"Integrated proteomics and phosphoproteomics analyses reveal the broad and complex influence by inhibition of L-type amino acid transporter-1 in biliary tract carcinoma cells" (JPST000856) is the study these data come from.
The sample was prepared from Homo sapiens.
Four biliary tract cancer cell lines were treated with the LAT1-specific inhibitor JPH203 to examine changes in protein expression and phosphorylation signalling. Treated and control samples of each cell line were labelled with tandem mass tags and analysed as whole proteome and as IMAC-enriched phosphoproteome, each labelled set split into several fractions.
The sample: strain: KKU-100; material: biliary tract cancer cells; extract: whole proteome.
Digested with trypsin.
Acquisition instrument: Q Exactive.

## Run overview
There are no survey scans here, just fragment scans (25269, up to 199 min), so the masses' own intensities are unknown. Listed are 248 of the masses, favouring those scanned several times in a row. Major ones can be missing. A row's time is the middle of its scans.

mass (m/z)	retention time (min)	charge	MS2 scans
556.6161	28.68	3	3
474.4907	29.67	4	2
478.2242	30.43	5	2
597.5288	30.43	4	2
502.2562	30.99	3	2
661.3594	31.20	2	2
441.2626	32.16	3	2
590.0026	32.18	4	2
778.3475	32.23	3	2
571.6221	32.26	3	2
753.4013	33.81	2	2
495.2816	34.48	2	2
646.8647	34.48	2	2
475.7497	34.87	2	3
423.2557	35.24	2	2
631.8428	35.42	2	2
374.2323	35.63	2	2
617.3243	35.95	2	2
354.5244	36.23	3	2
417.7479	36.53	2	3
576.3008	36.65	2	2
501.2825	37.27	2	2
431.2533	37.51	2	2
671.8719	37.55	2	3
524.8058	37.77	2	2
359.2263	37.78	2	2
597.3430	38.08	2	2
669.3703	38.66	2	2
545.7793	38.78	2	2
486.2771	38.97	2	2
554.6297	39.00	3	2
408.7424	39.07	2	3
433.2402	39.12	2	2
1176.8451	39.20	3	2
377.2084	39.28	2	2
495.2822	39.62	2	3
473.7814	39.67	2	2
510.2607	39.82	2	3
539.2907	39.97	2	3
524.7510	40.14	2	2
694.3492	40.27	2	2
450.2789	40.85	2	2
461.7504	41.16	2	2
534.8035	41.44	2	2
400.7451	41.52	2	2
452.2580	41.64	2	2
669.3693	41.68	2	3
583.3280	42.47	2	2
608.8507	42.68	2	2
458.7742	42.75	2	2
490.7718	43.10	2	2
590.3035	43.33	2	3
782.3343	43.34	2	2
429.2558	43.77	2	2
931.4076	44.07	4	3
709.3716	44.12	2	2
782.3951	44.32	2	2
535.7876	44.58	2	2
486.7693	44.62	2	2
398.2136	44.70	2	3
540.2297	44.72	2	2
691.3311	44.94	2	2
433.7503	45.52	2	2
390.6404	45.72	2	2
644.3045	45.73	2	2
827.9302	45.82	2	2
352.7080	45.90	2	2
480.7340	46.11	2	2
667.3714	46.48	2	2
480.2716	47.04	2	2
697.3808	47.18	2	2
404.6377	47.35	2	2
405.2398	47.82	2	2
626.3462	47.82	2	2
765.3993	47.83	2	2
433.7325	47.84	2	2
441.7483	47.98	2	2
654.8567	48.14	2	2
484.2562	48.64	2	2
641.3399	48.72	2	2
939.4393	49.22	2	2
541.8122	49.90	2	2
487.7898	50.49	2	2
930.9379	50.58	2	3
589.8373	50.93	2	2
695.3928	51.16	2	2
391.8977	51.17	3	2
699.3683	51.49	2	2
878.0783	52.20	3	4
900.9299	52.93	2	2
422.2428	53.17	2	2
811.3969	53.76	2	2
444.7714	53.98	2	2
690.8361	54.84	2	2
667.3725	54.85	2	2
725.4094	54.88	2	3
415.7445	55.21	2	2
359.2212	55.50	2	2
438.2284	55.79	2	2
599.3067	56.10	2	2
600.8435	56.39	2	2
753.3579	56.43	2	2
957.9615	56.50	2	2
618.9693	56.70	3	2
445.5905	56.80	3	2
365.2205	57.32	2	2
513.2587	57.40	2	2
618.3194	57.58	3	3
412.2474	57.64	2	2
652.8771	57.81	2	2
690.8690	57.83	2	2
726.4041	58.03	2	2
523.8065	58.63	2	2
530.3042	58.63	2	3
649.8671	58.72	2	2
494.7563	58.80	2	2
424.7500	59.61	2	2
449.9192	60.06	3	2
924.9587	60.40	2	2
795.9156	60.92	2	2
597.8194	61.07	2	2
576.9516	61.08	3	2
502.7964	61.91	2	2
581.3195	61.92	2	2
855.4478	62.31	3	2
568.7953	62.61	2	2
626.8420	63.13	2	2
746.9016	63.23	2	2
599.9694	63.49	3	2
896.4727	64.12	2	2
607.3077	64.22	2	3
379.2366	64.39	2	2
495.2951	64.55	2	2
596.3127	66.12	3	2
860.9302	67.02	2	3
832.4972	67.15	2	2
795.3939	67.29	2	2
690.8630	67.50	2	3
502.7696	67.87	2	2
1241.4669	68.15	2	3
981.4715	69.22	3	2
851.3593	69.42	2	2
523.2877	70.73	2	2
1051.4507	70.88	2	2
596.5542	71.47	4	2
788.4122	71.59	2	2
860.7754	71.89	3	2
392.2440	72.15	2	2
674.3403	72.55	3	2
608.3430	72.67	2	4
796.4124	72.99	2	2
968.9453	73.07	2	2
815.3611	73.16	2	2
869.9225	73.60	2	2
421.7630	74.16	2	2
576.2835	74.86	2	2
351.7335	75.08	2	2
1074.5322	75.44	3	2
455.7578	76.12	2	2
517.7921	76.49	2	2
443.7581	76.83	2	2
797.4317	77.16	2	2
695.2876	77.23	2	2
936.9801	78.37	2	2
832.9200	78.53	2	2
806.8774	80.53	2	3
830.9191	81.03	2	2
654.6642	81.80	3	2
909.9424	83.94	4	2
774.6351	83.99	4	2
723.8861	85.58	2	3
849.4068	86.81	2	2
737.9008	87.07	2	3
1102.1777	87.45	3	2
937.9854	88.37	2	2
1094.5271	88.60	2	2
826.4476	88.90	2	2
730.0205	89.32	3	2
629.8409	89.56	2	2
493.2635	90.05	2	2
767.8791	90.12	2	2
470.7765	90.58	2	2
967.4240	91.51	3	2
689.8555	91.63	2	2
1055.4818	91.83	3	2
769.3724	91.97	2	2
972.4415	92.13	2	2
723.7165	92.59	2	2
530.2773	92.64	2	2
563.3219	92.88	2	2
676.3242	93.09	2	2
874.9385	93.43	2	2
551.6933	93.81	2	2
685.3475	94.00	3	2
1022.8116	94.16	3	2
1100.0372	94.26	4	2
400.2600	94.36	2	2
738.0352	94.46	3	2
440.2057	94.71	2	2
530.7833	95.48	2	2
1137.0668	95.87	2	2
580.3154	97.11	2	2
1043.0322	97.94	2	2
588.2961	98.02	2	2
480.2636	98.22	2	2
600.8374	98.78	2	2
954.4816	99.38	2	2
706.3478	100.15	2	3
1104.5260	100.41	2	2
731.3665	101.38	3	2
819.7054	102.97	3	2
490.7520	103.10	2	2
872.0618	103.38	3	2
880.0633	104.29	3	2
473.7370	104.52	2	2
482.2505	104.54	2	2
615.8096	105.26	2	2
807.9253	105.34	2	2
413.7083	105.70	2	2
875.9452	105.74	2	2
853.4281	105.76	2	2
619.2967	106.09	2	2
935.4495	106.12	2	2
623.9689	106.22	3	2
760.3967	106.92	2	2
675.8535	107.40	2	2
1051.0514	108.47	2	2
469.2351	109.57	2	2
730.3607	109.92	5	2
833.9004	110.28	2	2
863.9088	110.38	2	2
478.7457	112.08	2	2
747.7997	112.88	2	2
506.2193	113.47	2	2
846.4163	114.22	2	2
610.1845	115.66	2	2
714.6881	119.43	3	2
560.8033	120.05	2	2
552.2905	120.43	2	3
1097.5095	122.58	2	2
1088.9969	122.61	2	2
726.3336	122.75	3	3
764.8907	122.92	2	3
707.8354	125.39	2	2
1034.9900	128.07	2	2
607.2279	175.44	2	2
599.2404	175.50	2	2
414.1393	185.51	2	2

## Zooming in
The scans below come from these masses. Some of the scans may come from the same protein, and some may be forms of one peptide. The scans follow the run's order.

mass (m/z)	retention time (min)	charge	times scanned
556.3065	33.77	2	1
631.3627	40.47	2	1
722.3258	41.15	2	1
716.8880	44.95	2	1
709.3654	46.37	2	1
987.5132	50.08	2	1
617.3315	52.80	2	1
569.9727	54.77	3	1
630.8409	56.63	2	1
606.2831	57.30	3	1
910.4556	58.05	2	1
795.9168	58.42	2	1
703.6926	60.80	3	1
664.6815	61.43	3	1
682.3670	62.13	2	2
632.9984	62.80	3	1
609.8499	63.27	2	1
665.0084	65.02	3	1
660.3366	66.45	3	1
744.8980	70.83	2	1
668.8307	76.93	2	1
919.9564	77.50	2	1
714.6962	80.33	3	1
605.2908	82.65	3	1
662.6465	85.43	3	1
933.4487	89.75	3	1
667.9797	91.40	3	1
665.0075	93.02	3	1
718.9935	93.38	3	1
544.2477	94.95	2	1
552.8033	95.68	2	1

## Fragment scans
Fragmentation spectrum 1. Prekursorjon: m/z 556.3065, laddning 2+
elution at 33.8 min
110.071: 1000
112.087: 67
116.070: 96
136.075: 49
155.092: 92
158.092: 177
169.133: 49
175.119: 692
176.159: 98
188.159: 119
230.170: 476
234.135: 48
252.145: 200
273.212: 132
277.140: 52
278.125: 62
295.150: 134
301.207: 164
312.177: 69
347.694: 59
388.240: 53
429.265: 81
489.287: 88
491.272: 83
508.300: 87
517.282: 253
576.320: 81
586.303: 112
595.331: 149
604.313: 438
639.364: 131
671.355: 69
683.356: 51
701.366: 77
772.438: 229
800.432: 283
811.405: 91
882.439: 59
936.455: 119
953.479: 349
Matched peaks: 110.071: imm H; 112.087: imm R-NH3; 158.092: y1-NH3; 175.119: y1; 230.170: tag ion; 273.212: a1; 295.150: y2-NH3; 301.207: b1; 312.177: y2; 388.240: b2; 489.287: a3; 491.272: y4-NH3; 508.300: y4; 517.282: b3; 576.320: a4; 586.303: b4-H2O; 595.331: y5; 604.313: b4; 683.356: b5-H2O; 701.366: b5; 772.438: a6; 800.432: b6; 811.405: y7
Top candidate: (+229.16)-ASESPVHR (confidence 99%)
From: Polyisoprenoid diphosphate/phosphate phosphohydrolase PLPP6 (PLPP6, Q8IY26)

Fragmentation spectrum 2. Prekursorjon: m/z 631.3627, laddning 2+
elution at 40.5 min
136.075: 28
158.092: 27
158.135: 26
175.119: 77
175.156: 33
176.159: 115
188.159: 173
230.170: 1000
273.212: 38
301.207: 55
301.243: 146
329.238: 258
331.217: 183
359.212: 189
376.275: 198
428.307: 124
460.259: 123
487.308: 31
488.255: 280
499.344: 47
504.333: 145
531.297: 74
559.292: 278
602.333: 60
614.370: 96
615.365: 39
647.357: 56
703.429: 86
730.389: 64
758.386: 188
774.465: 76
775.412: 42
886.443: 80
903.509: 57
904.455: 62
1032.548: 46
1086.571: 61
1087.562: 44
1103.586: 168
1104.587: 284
Matched peaks: 230.170: tag ion; 331.217: a1; 359.212: b1; 376.275: y1; 460.259: a2; 487.308: y2-NH3; 488.255: b2; 504.333: y2; 531.297: a3; 559.292: b3; 615.365: y3-NH3; 703.429: y4; 730.389: a5; 758.386: b5; 774.465: y5; 886.443: b6; 903.509: y6
Top candidate: (+229.16)-EEAAQQK(+229.16) (confidence 98%)
From: Protein MON2 homolog (MON2, Q7Z3U7)

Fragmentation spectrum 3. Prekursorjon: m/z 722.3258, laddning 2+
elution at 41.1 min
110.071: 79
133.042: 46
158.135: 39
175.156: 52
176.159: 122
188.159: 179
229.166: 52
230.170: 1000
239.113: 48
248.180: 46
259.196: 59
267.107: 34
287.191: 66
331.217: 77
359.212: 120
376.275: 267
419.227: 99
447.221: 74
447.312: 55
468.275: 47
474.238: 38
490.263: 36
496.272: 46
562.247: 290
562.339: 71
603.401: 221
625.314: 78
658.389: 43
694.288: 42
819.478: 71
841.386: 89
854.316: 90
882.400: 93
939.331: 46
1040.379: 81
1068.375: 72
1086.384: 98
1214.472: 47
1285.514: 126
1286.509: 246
Matched peaks: 133.042: imm C(cam); 230.170: tag ion; 259.196: a1; 287.191: b1; 376.275: y1; 419.227: a2; 447.221: b2; 562.247: b3; 562.339: y3; 882.400: y5; 939.331: b6; 1040.379: a7; 1068.375: b7
Top candidate: (+229.16)-GC(+57.02)DC(+57.02)C(+57.02)GEK(+229.16) (confidence 99%)
From: Telomere-associated protein RIF1 (RIF1, Q5UIP0)

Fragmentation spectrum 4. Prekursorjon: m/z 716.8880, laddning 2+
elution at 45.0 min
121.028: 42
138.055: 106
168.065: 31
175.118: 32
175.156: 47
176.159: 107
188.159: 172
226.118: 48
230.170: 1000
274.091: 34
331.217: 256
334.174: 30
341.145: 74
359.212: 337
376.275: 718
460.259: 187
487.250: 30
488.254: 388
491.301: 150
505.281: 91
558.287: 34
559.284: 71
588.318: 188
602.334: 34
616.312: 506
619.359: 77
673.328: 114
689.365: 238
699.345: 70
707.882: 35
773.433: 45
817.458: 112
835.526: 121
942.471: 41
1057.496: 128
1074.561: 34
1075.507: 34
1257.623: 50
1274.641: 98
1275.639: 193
Matched peaks: 226.118: internal-PQ; 230.170: tag ion; 331.217: a1; 341.145: internal-PQN(+0.98); 359.212: b1; 376.275: y1; 460.259: a2; 488.254: b2; 491.301: y2; 588.318: a3; 602.334: y3-NH3; 616.312: b3; 619.359: y3; 699.345: b4-H2O; 707.882: parent-H2O 2+; 817.458: y5; 942.471: b6; 1057.496: b7; 1074.561: y7
Top candidate: (+229.16)-EEQTPQN(+0.98)K(+229.16) (confidence 99%)
From: L-lactate dehydrogenase A chain (LDHA, P00338)

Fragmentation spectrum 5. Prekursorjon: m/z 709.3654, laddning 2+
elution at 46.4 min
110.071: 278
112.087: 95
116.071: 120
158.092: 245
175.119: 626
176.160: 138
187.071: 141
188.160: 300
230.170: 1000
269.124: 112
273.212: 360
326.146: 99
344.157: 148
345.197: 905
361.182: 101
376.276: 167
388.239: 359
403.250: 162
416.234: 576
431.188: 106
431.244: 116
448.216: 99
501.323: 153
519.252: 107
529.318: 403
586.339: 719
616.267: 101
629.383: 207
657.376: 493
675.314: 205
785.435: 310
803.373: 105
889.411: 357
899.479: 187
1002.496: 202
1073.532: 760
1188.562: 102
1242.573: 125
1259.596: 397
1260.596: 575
Matched peaks: 112.087: imm R-NH3; 158.092: y1-NH3; 175.119: y1; 187.071: internal-GE; 230.170: tag ion; 344.157: y3-NH3; 345.197: b1; 361.182: y3; 388.239: a2; 416.234: b2; 431.188: y4-NH3; 448.216: y4; 501.323: a3; 519.252: y5; 529.318: b3; 586.339: b4; 616.267: y6-NH3; 629.383: a5; 657.376: b5; 785.435: b6; 889.411: y9; 899.479: b7; 1002.496: y10; 1073.532: y11
Top candidate: (+229.16)-DALGAQNASGER (confidence 99%)
From: Asparaginyl-tRNA synthetase (NARS2, Q96I59)

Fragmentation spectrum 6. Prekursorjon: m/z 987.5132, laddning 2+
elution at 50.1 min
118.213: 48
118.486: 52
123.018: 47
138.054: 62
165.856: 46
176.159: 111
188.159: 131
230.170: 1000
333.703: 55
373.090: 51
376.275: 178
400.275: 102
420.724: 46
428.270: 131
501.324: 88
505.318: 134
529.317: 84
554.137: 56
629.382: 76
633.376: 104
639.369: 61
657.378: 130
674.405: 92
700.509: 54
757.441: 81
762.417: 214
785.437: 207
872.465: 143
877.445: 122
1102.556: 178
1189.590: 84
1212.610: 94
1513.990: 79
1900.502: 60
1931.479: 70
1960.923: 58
Matched peaks: 230.170: tag ion; 376.275: y1; 400.275: a2; 428.270: b2; 501.324: a3; 505.318: y2; 529.317: b3; 629.382: a4; 633.376: y3; 639.369: b4-H2O; 657.378: b4; 757.441: a5; 762.417: y4; 785.437: b5; 872.465: b6; 877.445: y5; 1102.556: y7; 1189.590: y8; 1212.610: b9
Top candidate: (+229.16)-PTTQQSPQDEQEK(+229.16) (confidence 99%)
From: Vacuolar protein sorting-associated protein 35 (VPS35, Q96QK1)

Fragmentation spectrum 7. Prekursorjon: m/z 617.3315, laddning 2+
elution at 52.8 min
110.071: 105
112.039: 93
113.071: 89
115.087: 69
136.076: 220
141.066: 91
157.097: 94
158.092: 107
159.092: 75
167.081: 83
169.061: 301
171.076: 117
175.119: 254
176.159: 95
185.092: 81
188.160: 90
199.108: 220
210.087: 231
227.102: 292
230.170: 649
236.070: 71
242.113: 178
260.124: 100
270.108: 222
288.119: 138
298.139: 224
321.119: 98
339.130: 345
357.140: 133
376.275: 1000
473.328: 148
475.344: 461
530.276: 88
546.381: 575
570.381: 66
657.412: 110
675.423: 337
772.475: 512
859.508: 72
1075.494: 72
Matched peaks: 157.097: internal-SP-CO; 167.081: internal-SP-H2O; 169.061: b2-H2O; 185.092: internal-SP; 199.108: internal-PE-CO; 227.102: internal-PE; 230.170: tag ion; 260.124: a3; 270.108: b3-H2O; 288.119: b3; 298.139: internal-PEA; 357.140: b4-H2O; 376.275: y1; 475.344: y2; 546.381: y3; 657.412: y4-H2O; 675.423: y4; 772.475: y5; 859.508: y6
Top candidate: (+42.01)-SGTSSPEAVK(+229.16) (confidence 99%)
From: Protein MON2 homolog (MON2, Q7Z3U7)

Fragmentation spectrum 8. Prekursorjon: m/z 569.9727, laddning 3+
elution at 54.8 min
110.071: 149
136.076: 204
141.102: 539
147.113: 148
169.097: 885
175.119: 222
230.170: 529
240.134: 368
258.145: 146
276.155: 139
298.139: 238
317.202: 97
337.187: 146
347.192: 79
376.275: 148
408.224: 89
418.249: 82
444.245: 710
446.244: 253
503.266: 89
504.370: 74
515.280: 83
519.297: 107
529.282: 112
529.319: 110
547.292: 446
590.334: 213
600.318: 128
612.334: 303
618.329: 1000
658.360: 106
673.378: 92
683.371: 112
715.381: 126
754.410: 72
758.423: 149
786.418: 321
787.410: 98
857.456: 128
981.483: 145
Matched peaks: 230.170: tag ion; 317.202: a1; 376.275: y1; 590.334: a4; 600.318: b4-H2O; 618.329: b4; 715.381: b5
Top candidate: (+229.16)-DSVSPLEPPT(+79.97)K(+229.16) (confidence 20%); else (+229.16)-ESPQLHERETPR (confidence 20%)
More than one peptide fits the precursor and some of the fragments.
From: Synergin gamma (SYNRG, Q9UMZ2), if the peptide is right

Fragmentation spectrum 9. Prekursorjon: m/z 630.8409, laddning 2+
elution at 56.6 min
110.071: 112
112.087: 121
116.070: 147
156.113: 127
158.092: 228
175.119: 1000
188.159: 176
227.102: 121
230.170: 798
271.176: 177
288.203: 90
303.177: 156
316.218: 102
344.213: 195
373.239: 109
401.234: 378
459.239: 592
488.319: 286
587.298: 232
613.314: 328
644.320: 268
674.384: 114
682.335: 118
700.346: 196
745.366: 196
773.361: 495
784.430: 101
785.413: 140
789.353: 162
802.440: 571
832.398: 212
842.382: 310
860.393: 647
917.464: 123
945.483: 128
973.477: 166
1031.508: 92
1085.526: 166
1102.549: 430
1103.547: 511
Matched peaks: 112.087: imm R-NH3; 158.092: y1-NH3; 175.119: y1; 230.170: tag ion; 271.176: y2-NH3; 288.203: y2; 316.218: a1; 344.213: b1; 459.239: b2; 488.319: y4; 587.298: b3; 644.320: b4; 674.384: y6; 745.366: a5; 773.361: b5; 784.430: y7-H2O; 785.413: y7-NH3; 802.440: y7; 832.398: a6; 842.382: b6-H2O; 860.393: b6; 917.464: y8; 945.483: a7; 973.477: b7
Top candidate: (+229.16)-NDQGESLIR (confidence 99%)
From: Protein MON2 homolog (MON2, Q7Z3U7)

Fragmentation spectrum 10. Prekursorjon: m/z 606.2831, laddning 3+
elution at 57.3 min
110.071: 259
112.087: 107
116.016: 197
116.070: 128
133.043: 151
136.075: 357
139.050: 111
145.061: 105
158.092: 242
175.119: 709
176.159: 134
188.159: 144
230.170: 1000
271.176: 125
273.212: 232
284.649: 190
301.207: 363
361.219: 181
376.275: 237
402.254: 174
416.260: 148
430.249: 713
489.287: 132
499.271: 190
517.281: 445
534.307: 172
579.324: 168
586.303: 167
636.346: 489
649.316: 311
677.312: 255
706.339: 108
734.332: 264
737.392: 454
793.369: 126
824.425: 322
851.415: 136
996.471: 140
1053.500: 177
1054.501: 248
Matched peaks: 112.087: imm R-NH3; 133.043: imm C(cam); 136.075: imm Y; 145.061: internal-GS; 158.092: y1-NH3; 175.119: y1; 230.170: tag ion; 271.176: y2-NH3; 273.212: a1; 301.207: b1; 402.254: a2; 416.260: y3; 430.249: b2; 489.287: a3; 499.271: b3-H2O; 517.281: b3; 579.324: y4; 636.346: y5; 649.316: a4; 677.312: b4; 706.339: a5; 734.332: b5; 737.392: y6; 824.425: y7; 996.471: y9
Top candidate: (+229.16)-AESC(+57.02)GSGN(+0.98)STGYQIR (confidence 95%)
From: ATP-dependent DNA/RNA helicase DHX36 (DHX36, Q9H2U1)

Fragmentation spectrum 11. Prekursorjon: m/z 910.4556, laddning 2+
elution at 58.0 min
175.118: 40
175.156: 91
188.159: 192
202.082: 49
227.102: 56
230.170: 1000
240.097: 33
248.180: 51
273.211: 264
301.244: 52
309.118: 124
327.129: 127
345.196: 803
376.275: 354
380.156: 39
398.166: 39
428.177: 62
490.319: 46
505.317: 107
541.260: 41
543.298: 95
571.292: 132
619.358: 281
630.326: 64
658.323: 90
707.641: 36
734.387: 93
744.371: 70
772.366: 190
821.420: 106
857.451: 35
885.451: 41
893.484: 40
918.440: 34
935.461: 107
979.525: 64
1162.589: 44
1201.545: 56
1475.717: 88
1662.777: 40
Matched peaks: 202.082: internal-SN; 227.102: internal-PE; 230.170: tag ion; 345.196: b1; 376.275: y1; 428.177: internal-PESN; 505.317: y2; 541.260: internal-PESNI; 543.298: a3; 571.292: b3; 619.358: y3; 630.326: a4; 658.323: b4; 734.387: y4; 744.371: a5; 772.366: b5; 821.420: y5; 857.451: a6; 885.451: b6; 918.440: y6-NH3; 935.461: y6; 1162.589: y8; 1201.545: b9; 1475.717: y11
Top candidate: (+229.16)-DPESNINSDNEK(+229.16) (confidence 99%)
From: ATP-dependent DNA/RNA helicase DHX36 (DHX36, Q9H2U1)

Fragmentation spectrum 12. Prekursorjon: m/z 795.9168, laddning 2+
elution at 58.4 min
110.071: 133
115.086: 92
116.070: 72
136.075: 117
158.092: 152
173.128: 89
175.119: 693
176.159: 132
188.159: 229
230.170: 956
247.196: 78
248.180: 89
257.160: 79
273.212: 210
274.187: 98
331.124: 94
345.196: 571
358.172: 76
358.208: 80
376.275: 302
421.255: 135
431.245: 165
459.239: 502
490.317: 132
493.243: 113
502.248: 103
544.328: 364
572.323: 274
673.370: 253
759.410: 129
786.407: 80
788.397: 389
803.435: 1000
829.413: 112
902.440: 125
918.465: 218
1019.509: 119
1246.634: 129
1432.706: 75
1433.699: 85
Matched peaks: 158.092: y1-NH3; 175.119: y1; 230.170: tag ion; 257.160: y2-NH3; 274.187: y2; 331.124: internal-TN(+0.98)N; 345.196: b1; 358.172: internal-NTAA; 358.208: y3-NH3; 431.245: a2; 459.239: b2; 544.328: a3; 572.323: b3; 673.370: b4; 786.407: y8-NH3; 788.397: b5; 803.435: y8; 902.440: b6; 918.465: y9; 1019.509: y10; 1246.634: y12
Top candidate: (+229.16)-DNITN(+0.98)NTAAATVR (confidence 99%)
From: Protein MON2 homolog (MON2, Q7Z3U7)

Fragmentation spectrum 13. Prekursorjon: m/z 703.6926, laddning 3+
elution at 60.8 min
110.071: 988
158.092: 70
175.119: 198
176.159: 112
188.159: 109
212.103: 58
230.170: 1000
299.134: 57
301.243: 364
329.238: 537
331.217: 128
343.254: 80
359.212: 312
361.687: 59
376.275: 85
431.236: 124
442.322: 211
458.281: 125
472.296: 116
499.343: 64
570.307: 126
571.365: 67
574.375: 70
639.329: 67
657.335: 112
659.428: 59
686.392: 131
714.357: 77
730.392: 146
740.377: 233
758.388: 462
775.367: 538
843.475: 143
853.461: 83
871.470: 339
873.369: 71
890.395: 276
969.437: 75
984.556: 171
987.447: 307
Matched peaks: 110.071: imm H; 158.092: y1-NH3; 175.119: y1; 212.103: internal-PN; 230.170: tag ion; 299.134: internal-PNS; 331.217: a1; 359.212: b1; 431.236: y4; 570.307: b3; 639.329: b4-H2O; 657.335: b4; 730.392: a5; 740.377: b5-H2O; 758.388: b5; 775.367: y8; 843.475: a6; 853.461: b6-H2O; 871.470: b6; 873.369: y9-NH3; 890.395: y9; 969.437: y10-H2O; 984.556: b7; 987.447: y10
Top candidate: (+229.16)-EPNSTILHPN(+0.98)GGTEQGAR picked at isotope +1 (confidence 90%)
From: Plasma membrane ascorbate-dependent reductase CYBRD1 (CYBRD1, Q53TN4)

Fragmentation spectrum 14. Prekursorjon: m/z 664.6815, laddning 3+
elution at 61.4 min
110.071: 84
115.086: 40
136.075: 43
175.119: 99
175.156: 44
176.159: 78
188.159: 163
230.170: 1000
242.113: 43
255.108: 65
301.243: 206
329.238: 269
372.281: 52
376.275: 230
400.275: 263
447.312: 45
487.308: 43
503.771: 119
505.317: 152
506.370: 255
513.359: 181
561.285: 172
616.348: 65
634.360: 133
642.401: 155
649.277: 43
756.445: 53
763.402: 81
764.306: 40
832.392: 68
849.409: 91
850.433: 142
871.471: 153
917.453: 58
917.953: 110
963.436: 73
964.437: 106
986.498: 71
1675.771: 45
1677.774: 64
Matched peaks: 230.170: tag ion; 301.243: a1; 329.238: b1; 372.281: a2; 376.275: y1; 400.275: b2; 487.308: y2-H2O; 503.771: y6 2+; 505.317: y2; 513.359: b3; 561.285: y7 2+; 616.348: y3-H2O; 634.360: y3; 642.401: b4; 756.445: b5; 763.402: y4; 850.433: y5; 871.471: b6; 986.498: b7
Top candidate: (+229.16)-VALENDDRSEEEK(+229.16) (confidence 99%)
From: Ataxin-2 (ATXN2, Q99700)

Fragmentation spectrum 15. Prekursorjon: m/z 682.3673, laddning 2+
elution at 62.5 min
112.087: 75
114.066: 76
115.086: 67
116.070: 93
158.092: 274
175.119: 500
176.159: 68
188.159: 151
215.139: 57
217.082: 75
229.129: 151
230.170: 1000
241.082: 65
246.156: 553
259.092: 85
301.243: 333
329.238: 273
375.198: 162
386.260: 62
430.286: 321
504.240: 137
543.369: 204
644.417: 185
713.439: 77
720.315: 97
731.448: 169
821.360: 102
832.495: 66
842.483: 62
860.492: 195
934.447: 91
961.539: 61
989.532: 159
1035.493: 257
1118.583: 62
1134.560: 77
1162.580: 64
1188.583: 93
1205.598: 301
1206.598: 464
Matched peaks: 112.087: imm R-NH3; 158.092: y1-NH3; 175.119: y1; 215.139: internal-TL; 217.082: internal-SE; 229.129: y2-NH3; 230.170: tag ion; 241.082: internal-EE-H2O; 246.156: y2; 259.092: internal-EE; 301.243: a1; 329.238: b1; 375.198: y3; 430.286: b2; 504.240: y4; 543.369: b3; 644.417: b4; 713.439: b5-H2O; 720.315: y6; 731.448: b5; 821.360: y7; 832.495: a6; 842.483: b6-H2O; 860.492: b6; 934.447: y8; 961.539: a7; 989.532: b7; 1035.493: y9; 1118.583: b8
Top candidate: (+229.16)-VTLTSEEEAR (confidence 99%)
From: L-lactate dehydrogenase A chain (LDHA, P00338)

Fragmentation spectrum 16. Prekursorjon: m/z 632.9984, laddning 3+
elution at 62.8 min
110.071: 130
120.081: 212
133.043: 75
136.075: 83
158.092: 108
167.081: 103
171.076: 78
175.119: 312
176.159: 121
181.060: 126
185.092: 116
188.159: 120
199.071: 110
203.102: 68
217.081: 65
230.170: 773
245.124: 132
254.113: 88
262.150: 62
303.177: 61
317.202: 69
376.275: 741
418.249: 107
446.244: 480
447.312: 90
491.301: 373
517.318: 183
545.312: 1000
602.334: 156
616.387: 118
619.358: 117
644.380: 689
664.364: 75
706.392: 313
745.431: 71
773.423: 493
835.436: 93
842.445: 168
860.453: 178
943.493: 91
Matched peaks: 185.092: internal-TT-H2O; 199.071: internal-ES-H2O; 203.102: internal-TT; 217.081: internal-ES; 230.170: tag ion; 317.202: b1; 376.275: y1; 418.249: a2; 446.244: b2; 491.301: y2; 517.318: a3; 545.312: b3; 602.334: y3-NH3; 616.387: a4; 619.358: y3; 644.380: b4; 706.392: y4; 745.431: a5; 773.423: b5; 835.436: y5; 842.445: b6-H2O; 860.453: b6; 943.493: b7-H2O
Top candidate: (+229.16)-SEVVESTTESQDK(+229.16) (confidence 99%)
From: Telomere-associated protein RIF1 (RIF1, Q5UIP0)

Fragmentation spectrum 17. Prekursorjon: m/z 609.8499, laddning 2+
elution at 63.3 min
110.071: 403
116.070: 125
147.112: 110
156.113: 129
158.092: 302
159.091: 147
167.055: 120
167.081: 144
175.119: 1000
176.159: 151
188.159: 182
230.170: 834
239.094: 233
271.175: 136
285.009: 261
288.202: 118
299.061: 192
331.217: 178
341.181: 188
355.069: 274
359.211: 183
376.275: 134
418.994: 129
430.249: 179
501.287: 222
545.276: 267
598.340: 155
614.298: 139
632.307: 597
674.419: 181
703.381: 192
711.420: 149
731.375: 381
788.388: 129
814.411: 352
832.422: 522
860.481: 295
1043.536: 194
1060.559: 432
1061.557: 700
Matched peaks: 158.092: y1-NH3; 175.119: y1; 230.170: tag ion; 271.175: y2-NH3; 288.202: y2; 331.217: a1; 359.211: b1; 545.276: b3; 614.298: b4-H2O; 632.307: b4; 674.419: y6; 703.381: a5; 731.375: b5; 814.411: b6-H2O; 832.422: b6; 860.481: y8
Top candidate: (+229.16)-EGESVTVLR (confidence 99%)
From: RelA-associated inhibitor (PPP1R13L, Q8WUF5)

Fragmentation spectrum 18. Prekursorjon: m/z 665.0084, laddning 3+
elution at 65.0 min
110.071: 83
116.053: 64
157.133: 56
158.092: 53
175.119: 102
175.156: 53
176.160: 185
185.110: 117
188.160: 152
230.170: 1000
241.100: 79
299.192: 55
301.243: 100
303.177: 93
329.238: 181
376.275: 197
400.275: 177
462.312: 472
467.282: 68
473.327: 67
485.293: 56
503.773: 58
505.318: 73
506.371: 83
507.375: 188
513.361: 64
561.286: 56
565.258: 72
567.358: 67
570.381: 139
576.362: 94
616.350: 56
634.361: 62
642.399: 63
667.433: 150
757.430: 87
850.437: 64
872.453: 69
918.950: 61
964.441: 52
Compared with scan 14, the neutral mass is about 0.98 Da heavier. Shared peaks include that scan's b3, b4, y1, y2, y3, y5, y6 2+ and y7 2+. Shifted by that mass: scan 14's b5 to 757.430, b6 to 872.453.
Matched peaks: 230.170: tag ion; 301.243: a1; 329.238: b1; 376.275: y1; 400.275: b2; 503.773: y6 2+; 505.318: y2; 513.361: b3; 561.286: y7 2+; 616.350: y3-H2O; 634.361: y3; 642.399: b4; 757.430: b5; 850.437: y5; 872.453: b6
Top candidate: (+229.16)-VALEN(+0.98)DDRSEEEK(+229.16) (confidence 99%)
From: Ataxin-2 (ATXN2, Q99700)

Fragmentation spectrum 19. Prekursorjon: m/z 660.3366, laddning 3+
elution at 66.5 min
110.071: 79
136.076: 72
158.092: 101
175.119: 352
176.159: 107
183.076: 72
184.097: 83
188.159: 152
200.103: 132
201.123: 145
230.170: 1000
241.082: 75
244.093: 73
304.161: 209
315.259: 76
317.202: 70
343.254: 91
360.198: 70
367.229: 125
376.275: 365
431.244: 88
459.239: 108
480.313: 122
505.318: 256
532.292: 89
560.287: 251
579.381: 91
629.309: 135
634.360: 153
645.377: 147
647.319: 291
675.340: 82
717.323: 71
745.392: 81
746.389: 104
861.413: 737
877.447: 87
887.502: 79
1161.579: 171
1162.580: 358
Matched peaks: 230.170: tag ion; 317.202: b1; 376.275: y1; 431.244: b2; 505.318: y2; 532.292: a3; 560.287: b3; 629.309: b4-H2O; 634.360: y3; 647.319: b4; 745.392: y4-NH3; 746.389: b5; 861.413: b6; 877.447: y5
Top candidate: (+229.16)-SNESVDIQDQEEK(+229.16) (confidence 99%)
From: Telomere-associated protein RIF1 (RIF1, Q5UIP0)

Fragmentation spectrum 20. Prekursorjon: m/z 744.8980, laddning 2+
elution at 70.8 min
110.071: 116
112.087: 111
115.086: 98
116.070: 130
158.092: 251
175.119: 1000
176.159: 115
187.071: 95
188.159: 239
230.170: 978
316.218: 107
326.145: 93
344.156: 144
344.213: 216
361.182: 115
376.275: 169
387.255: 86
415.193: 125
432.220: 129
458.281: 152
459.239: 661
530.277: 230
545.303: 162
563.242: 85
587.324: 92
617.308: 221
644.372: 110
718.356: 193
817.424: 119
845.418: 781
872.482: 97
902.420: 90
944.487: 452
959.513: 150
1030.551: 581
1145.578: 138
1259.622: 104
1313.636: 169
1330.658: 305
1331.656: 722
Matched peaks: 112.087: imm R-NH3; 158.092: y1-NH3; 175.119: y1; 187.071: internal-DA; 230.170: tag ion; 316.218: a1; 344.156: y3-NH3; 344.213: b1; 361.182: y3; 415.193: y4-NH3; 432.220: y4; 459.239: b2; 530.277: b3; 545.303: y5; 617.308: b4; 644.372: y6; 817.424: a6; 845.418: b6; 872.482: y8; 944.487: b7; 959.513: y9; 1030.551: y10; 1145.578: y11
Top candidate: (+229.16)-NDASEVVLAGER (confidence 99%)
From: E3 ubiquitin-protein ligase UHRF1 (UHRF1, Q96T88)

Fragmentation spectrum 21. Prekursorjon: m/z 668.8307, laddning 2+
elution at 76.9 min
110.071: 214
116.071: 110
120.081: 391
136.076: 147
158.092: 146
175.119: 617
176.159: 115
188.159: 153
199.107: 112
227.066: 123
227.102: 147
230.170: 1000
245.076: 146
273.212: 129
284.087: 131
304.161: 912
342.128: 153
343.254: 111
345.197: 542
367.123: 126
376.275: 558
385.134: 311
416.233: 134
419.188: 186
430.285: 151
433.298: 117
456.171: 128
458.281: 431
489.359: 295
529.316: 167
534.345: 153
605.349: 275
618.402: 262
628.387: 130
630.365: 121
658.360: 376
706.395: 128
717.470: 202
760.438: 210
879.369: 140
Matched peaks: 120.081: imm F; 158.092: y1-NH3; 175.119: y1; 230.170: tag ion; 304.161: y2; 345.197: b1; 419.188: y3; 430.285: a2; 458.281: b2; 605.349: b3; 706.395: b4
Top candidate: (+229.16)-DIFTPN(+0.98)DER (confidence 98%)
From: Exocyst complex component 1 (EXOC1, Q9NV70)

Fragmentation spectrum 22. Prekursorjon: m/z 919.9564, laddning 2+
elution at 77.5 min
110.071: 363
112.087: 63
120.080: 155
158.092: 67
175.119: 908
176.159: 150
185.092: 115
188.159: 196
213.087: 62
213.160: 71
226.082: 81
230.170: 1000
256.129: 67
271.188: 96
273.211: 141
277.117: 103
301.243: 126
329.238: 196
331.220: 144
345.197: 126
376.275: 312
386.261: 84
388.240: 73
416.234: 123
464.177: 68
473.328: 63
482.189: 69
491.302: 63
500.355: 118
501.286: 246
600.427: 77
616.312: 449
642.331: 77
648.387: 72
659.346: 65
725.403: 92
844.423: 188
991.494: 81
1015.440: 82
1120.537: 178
Matched peaks: 112.087: imm R-NH3; 120.080: imm F; 158.092: y1-NH3; 175.119: y1; 230.170: tag ion; 277.117: internal-EF; 301.243: a1; 329.238: b1; 331.220: y2; 386.261: b2; 501.286: b3; 616.312: b4; 844.423: b6; 991.494: b7; 1120.537: b8
Top candidate: (+229.16)-VGDDVEFEVSSDRR (confidence 99%)
From: Cold shock domain-containing protein E1 (CSDE1, O75534)

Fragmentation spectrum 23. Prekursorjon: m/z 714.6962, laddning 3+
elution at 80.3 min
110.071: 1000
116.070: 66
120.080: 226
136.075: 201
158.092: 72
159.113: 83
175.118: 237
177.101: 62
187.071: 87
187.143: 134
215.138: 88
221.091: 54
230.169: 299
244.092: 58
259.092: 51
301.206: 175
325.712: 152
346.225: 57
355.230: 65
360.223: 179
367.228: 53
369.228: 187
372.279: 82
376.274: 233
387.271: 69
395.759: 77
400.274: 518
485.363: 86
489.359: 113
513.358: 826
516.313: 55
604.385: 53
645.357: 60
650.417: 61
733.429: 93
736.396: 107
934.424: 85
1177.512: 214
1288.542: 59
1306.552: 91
Matched peaks: 110.071: imm H; 158.092: y1-NH3; 175.118: y1; 187.071: internal-EG; 230.169: tag ion; 244.092: internal-EGG; 259.092: internal-EE; 301.206: b1; 325.712: b4 2+; 360.223: b5-H2O 2+; 369.228: b5 2+; 372.279: a2; 387.271: y3; 400.274: b2; 485.363: a3; 513.358: b3; 516.313: y4; 645.357: y5; 650.417: b4; 934.424: y7; 1177.512: y10; 1288.542: y11-H2O; 1306.552: y11
Top candidate: (+229.16)-AVLHSVEGGEC(+57.02)EEEIVR (confidence 99%)
From: Interferon-related developmental regulator 2 (IFRD2, Q12894)

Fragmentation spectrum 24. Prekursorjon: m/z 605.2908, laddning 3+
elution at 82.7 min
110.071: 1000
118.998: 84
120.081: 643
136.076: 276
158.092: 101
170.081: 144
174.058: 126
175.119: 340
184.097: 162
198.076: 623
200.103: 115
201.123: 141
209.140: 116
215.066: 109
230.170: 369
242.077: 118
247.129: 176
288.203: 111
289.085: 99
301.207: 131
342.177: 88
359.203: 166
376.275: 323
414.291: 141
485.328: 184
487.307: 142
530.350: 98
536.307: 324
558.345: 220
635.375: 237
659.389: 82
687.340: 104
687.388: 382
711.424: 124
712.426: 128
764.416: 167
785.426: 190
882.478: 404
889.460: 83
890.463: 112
Matched peaks: 158.092: y1-NH3; 174.058: b1; 175.119: y1; 289.085: b2; 342.177: y3-NH3; 359.203: y3; 687.340: y7
Top candidate: (+42.01)-MDLQAAGAQAQGAAEPSR (confidence 90%)
From: Coordinator of PRMT5 and differentiation stimulator (COPRS, Q9NQ92)
Likely also present: (+229.16)-SLGAEHVITEEELR, charge 3, m/z 604.66; its peaks: 288.203: y2; 487.307: b3; 558.345: b4; 687.388: b5; 889.460: y7

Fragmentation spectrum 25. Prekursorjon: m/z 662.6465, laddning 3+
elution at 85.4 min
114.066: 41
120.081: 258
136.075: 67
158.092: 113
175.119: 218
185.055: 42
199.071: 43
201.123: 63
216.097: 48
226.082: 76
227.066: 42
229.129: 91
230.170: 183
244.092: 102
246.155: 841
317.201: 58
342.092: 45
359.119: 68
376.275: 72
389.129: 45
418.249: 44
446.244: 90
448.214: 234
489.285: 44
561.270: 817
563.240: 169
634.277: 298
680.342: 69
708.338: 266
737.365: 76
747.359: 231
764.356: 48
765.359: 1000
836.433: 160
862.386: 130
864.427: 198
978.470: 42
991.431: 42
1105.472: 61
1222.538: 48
Matched peaks: none made
Top candidate: not identified

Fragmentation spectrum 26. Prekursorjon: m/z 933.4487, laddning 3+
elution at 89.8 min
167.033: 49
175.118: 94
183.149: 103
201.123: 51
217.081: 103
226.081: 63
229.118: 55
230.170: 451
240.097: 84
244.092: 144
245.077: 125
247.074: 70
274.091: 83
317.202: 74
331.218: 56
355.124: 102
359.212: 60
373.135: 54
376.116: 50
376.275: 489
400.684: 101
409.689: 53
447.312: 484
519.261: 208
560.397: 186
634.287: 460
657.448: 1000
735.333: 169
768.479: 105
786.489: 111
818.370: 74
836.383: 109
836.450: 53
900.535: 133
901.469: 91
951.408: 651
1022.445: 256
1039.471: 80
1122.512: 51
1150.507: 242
Matched peaks: none made
Top candidate: not identified

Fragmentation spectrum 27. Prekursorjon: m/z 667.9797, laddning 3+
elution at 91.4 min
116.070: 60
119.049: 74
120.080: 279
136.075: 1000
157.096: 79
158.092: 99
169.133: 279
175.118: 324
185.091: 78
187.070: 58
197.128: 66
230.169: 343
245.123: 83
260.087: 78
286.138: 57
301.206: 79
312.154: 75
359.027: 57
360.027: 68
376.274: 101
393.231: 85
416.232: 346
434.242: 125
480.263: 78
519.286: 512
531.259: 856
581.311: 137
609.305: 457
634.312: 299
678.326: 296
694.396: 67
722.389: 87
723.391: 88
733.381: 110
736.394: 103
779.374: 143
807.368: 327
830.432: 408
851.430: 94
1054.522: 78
Matched peaks: 120.080: imm F; 136.075: imm Y; 158.092: y1-NH3; 169.133: internal-PV-CO; 175.118: y1; 197.128: internal-PV; 230.169: tag ion; 245.123: y2-NH3; 260.087: internal-DGS; 301.206: b1; 312.154: internal-DPV; 416.232: b2; 519.286: y5; 531.259: b3; 634.312: y6; 678.326: b4; 733.381: y7; 779.374: a5; 807.368: b5; 830.432: y8
Top candidate: (+229.16)-ADN(+0.98)FEYSDPVDGSISR (confidence 99%)
From: Phosphoglucomutase-1 (PGM1, P36871)

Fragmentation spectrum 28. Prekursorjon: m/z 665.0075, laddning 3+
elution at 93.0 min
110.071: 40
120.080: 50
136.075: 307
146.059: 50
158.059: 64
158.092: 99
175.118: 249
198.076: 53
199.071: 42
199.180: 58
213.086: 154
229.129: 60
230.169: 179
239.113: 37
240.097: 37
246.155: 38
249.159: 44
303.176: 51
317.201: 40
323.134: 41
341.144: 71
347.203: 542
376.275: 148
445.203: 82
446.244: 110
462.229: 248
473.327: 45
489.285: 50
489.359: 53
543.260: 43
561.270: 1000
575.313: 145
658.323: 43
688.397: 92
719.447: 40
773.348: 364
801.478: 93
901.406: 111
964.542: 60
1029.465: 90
Matched peaks: 136.075: imm Y; 158.092: y1-NH3; 175.118: y1; 213.086: internal-DP; 229.129: y2-NH3; 230.169: tag ion; 246.155: y2; 317.201: b1; 341.144: internal-PDQ; 347.203: y3; 445.203: y4-NH3; 446.244: b2; 462.229: y4; 543.260: b3-H2O; 561.270: b3; 575.313: y5; 658.323: b4; 688.397: y6; 773.348: b5; 801.478: y7; 901.406: b6; 964.542: y8; 1029.465: b7
Top candidate: (+229.16)-SEDPDQQYLILN(+0.98)TAR (confidence 99%)
From: Vacuolar protein sorting-associated protein 35 (VPS35, Q96QK1)

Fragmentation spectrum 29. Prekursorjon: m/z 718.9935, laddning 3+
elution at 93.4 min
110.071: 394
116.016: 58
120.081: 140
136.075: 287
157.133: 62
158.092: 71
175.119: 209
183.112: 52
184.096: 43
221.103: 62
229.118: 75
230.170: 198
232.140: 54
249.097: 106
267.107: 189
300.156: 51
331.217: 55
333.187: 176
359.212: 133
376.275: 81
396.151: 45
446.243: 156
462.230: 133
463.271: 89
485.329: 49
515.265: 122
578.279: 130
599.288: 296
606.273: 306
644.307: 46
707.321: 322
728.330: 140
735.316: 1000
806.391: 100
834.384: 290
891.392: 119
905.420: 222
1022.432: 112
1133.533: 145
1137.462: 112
Matched peaks: 110.071: imm H; 136.075: imm Y; 158.092: y1-NH3; 175.119: y1; 229.118: internal-EV; 230.170: tag ion; 232.140: y2; 249.097: internal-EH-H2O; 267.107: internal-EH; 300.156: internal-EVA; 331.217: a1; 333.187: y3; 359.212: b1; 396.151: internal-EHE; 446.243: b2; 462.230: y4; 578.279: a3; 599.288: y5; 606.273: b3; 707.321: a4; 728.330: y6; 735.316: b4; 806.391: a5; 834.384: b5; 891.392: y7; 905.420: b6; 1022.432: y8; 1133.533: b8; 1137.462: y9
Top candidate: (+229.16)-ESC(+57.02)EVALDMYEHETGR (confidence 99%)
From: Deoxyhypusine hydroxylase (DOHH, Q9BU89)

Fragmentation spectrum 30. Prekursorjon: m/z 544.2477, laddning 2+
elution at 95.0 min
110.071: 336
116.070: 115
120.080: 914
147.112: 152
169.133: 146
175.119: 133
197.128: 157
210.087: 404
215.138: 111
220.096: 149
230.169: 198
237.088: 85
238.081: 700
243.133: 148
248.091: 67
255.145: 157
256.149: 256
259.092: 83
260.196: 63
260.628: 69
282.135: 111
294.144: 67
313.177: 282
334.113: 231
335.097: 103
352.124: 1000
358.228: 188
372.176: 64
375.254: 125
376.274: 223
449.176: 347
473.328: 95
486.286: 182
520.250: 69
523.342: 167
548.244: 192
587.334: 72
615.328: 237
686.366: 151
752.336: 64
Matched peaks: none made
Top candidate: none found

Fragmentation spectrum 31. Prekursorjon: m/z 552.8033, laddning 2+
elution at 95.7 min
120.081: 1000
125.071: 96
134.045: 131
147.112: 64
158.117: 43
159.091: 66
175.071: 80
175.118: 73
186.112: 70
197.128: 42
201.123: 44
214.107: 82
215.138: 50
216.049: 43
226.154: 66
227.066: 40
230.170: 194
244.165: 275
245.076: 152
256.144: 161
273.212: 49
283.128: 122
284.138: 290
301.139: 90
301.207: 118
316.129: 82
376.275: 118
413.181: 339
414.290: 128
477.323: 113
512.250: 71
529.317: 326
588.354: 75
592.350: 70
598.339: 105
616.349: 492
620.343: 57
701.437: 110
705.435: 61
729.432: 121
Matched peaks: 134.045: y1; 230.170: tag ion; 245.076: y2-H2O; 273.212: a1; 301.207: b1; 414.290: b2; 529.317: b3; 588.354: a4; 598.339: b4-H2O; 616.349: b4; 701.437: a5; 729.432: b5
Top candidate: (+229.16)-ALN(+0.98)SILED (confidence 99%)
From: Nucleolar protein 9 (NOP9, Q86U38)

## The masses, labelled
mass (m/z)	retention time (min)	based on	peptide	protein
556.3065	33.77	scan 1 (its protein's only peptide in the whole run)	(+229.16)-ASESPVHR	PLPP6 (rests on one peptide)
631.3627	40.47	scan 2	(+229.16)-EEAAQQK(+229.16)	MON2
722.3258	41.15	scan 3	(+229.16)-GC(+57.02)DC(+57.02)C(+57.02)GEK(+229.16)	RIF1
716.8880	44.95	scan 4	(+229.16)-EEQTPQN(+0.98)K(+229.16)	LDHA
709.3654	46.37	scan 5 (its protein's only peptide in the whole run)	(+229.16)-DALGAQNASGER	NARS2 (rests on one peptide)
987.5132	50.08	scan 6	(+229.16)-PTTQQSPQDEQEK(+229.16)	VPS35
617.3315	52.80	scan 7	(+42.01)-SGTSSPEAVK(+229.16)	MON2
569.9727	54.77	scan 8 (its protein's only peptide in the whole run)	(+229.16)-DSVSPLEPPT(+79.97)K(+229.16) (only a guess)	SYNRG, if the peptide is right (rests on one peptide)
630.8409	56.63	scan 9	(+229.16)-NDQGESLIR	MON2
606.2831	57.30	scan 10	(+229.16)-AESC(+57.02)GSGN(+0.98)STGYQIR	DHX36
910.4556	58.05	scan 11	(+229.16)-DPESNINSDNEK(+229.16)	DHX36
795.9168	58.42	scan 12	(+229.16)-DNITN(+0.98)NTAAATVR	MON2
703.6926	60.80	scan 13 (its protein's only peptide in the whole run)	(+229.16)-EPNSTILHPN(+0.98)GGTEQGAR picked at isotope +1	CYBRD1 (rests on one peptide)
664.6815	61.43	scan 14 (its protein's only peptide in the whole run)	(+229.16)-VALENDDRSEEEK(+229.16)	ATXN2 (rests on one peptide)
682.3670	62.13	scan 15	(+229.16)-VTLTSEEEAR	LDHA
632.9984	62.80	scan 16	(+229.16)-SEVVESTTESQDK(+229.16)	RIF1
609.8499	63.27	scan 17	(+229.16)-EGESVTVLR	PPP1R13L
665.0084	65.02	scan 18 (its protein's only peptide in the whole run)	(+229.16)-VALEN(+0.98)DDRSEEEK(+229.16)	ATXN2 (rests on one peptide)
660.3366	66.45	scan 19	(+229.16)-SNESVDIQDQEEK(+229.16)	RIF1
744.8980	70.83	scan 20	(+229.16)-NDASEVVLAGER	UHRF1
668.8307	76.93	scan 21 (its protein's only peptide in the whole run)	(+229.16)-DIFTPN(+0.98)DER	EXOC1 (rests on one peptide)
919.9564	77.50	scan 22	(+229.16)-VGDDVEFEVSSDRR	CSDE1
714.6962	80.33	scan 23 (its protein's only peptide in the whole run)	(+229.16)-AVLHSVEGGEC(+57.02)EEEIVR	IFRD2 (rests on one peptide)
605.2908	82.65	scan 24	(+42.01)-MDLQAAGAQAQGAAEPSR	COPRS
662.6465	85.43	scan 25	unknown	-
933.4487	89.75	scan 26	unknown	-
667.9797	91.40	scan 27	(+229.16)-ADN(+0.98)FEYSDPVDGSISR	PGM1
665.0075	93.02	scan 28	(+229.16)-SEDPDQQYLILN(+0.98)TAR	VPS35
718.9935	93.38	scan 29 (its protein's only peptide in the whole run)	(+229.16)-ESC(+57.02)EVALDMYEHETGR	DOHH (rests on one peptide)
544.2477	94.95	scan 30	unknown	-
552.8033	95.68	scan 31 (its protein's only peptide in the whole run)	(+229.16)-ALN(+0.98)SILED	NOP9 (rests on one peptide)

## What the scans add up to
- Scans 2, 7, 9 and 12: 4 peptides of Protein MON2 homolog (MON2, Q7Z3U7). These scans cover residues 2-11, 158-170, 915-923 and 993-999 of its 1717 residues.
- Scans 3, 16 and 19: 3 peptides of Telomere-associated protein RIF1 (RIF1, Q5UIP0). These scans cover residues 1422-1434, 1576-1588 and 1731-1738 of its 2472 residues.
- Scans 4 and 15: 2 peptides of L-lactate dehydrogenase A chain (LDHA, P00338). These scans cover residues 15-22 and 306-315 of its 332 residues.
- Scans 6 and 28: 2 peptides of Vacuolar protein sorting-associated protein 35 (VPS35, Q96QK1). These scans cover residues 2-14 and 500-514 of its 796 residues.
- Scans 10 and 11: 2 peptides of ATP-dependent DNA/RNA helicase DHX36 (DHX36, Q9H2U1). These scans cover residues 281-295 and 818-829 of its 1008 residues.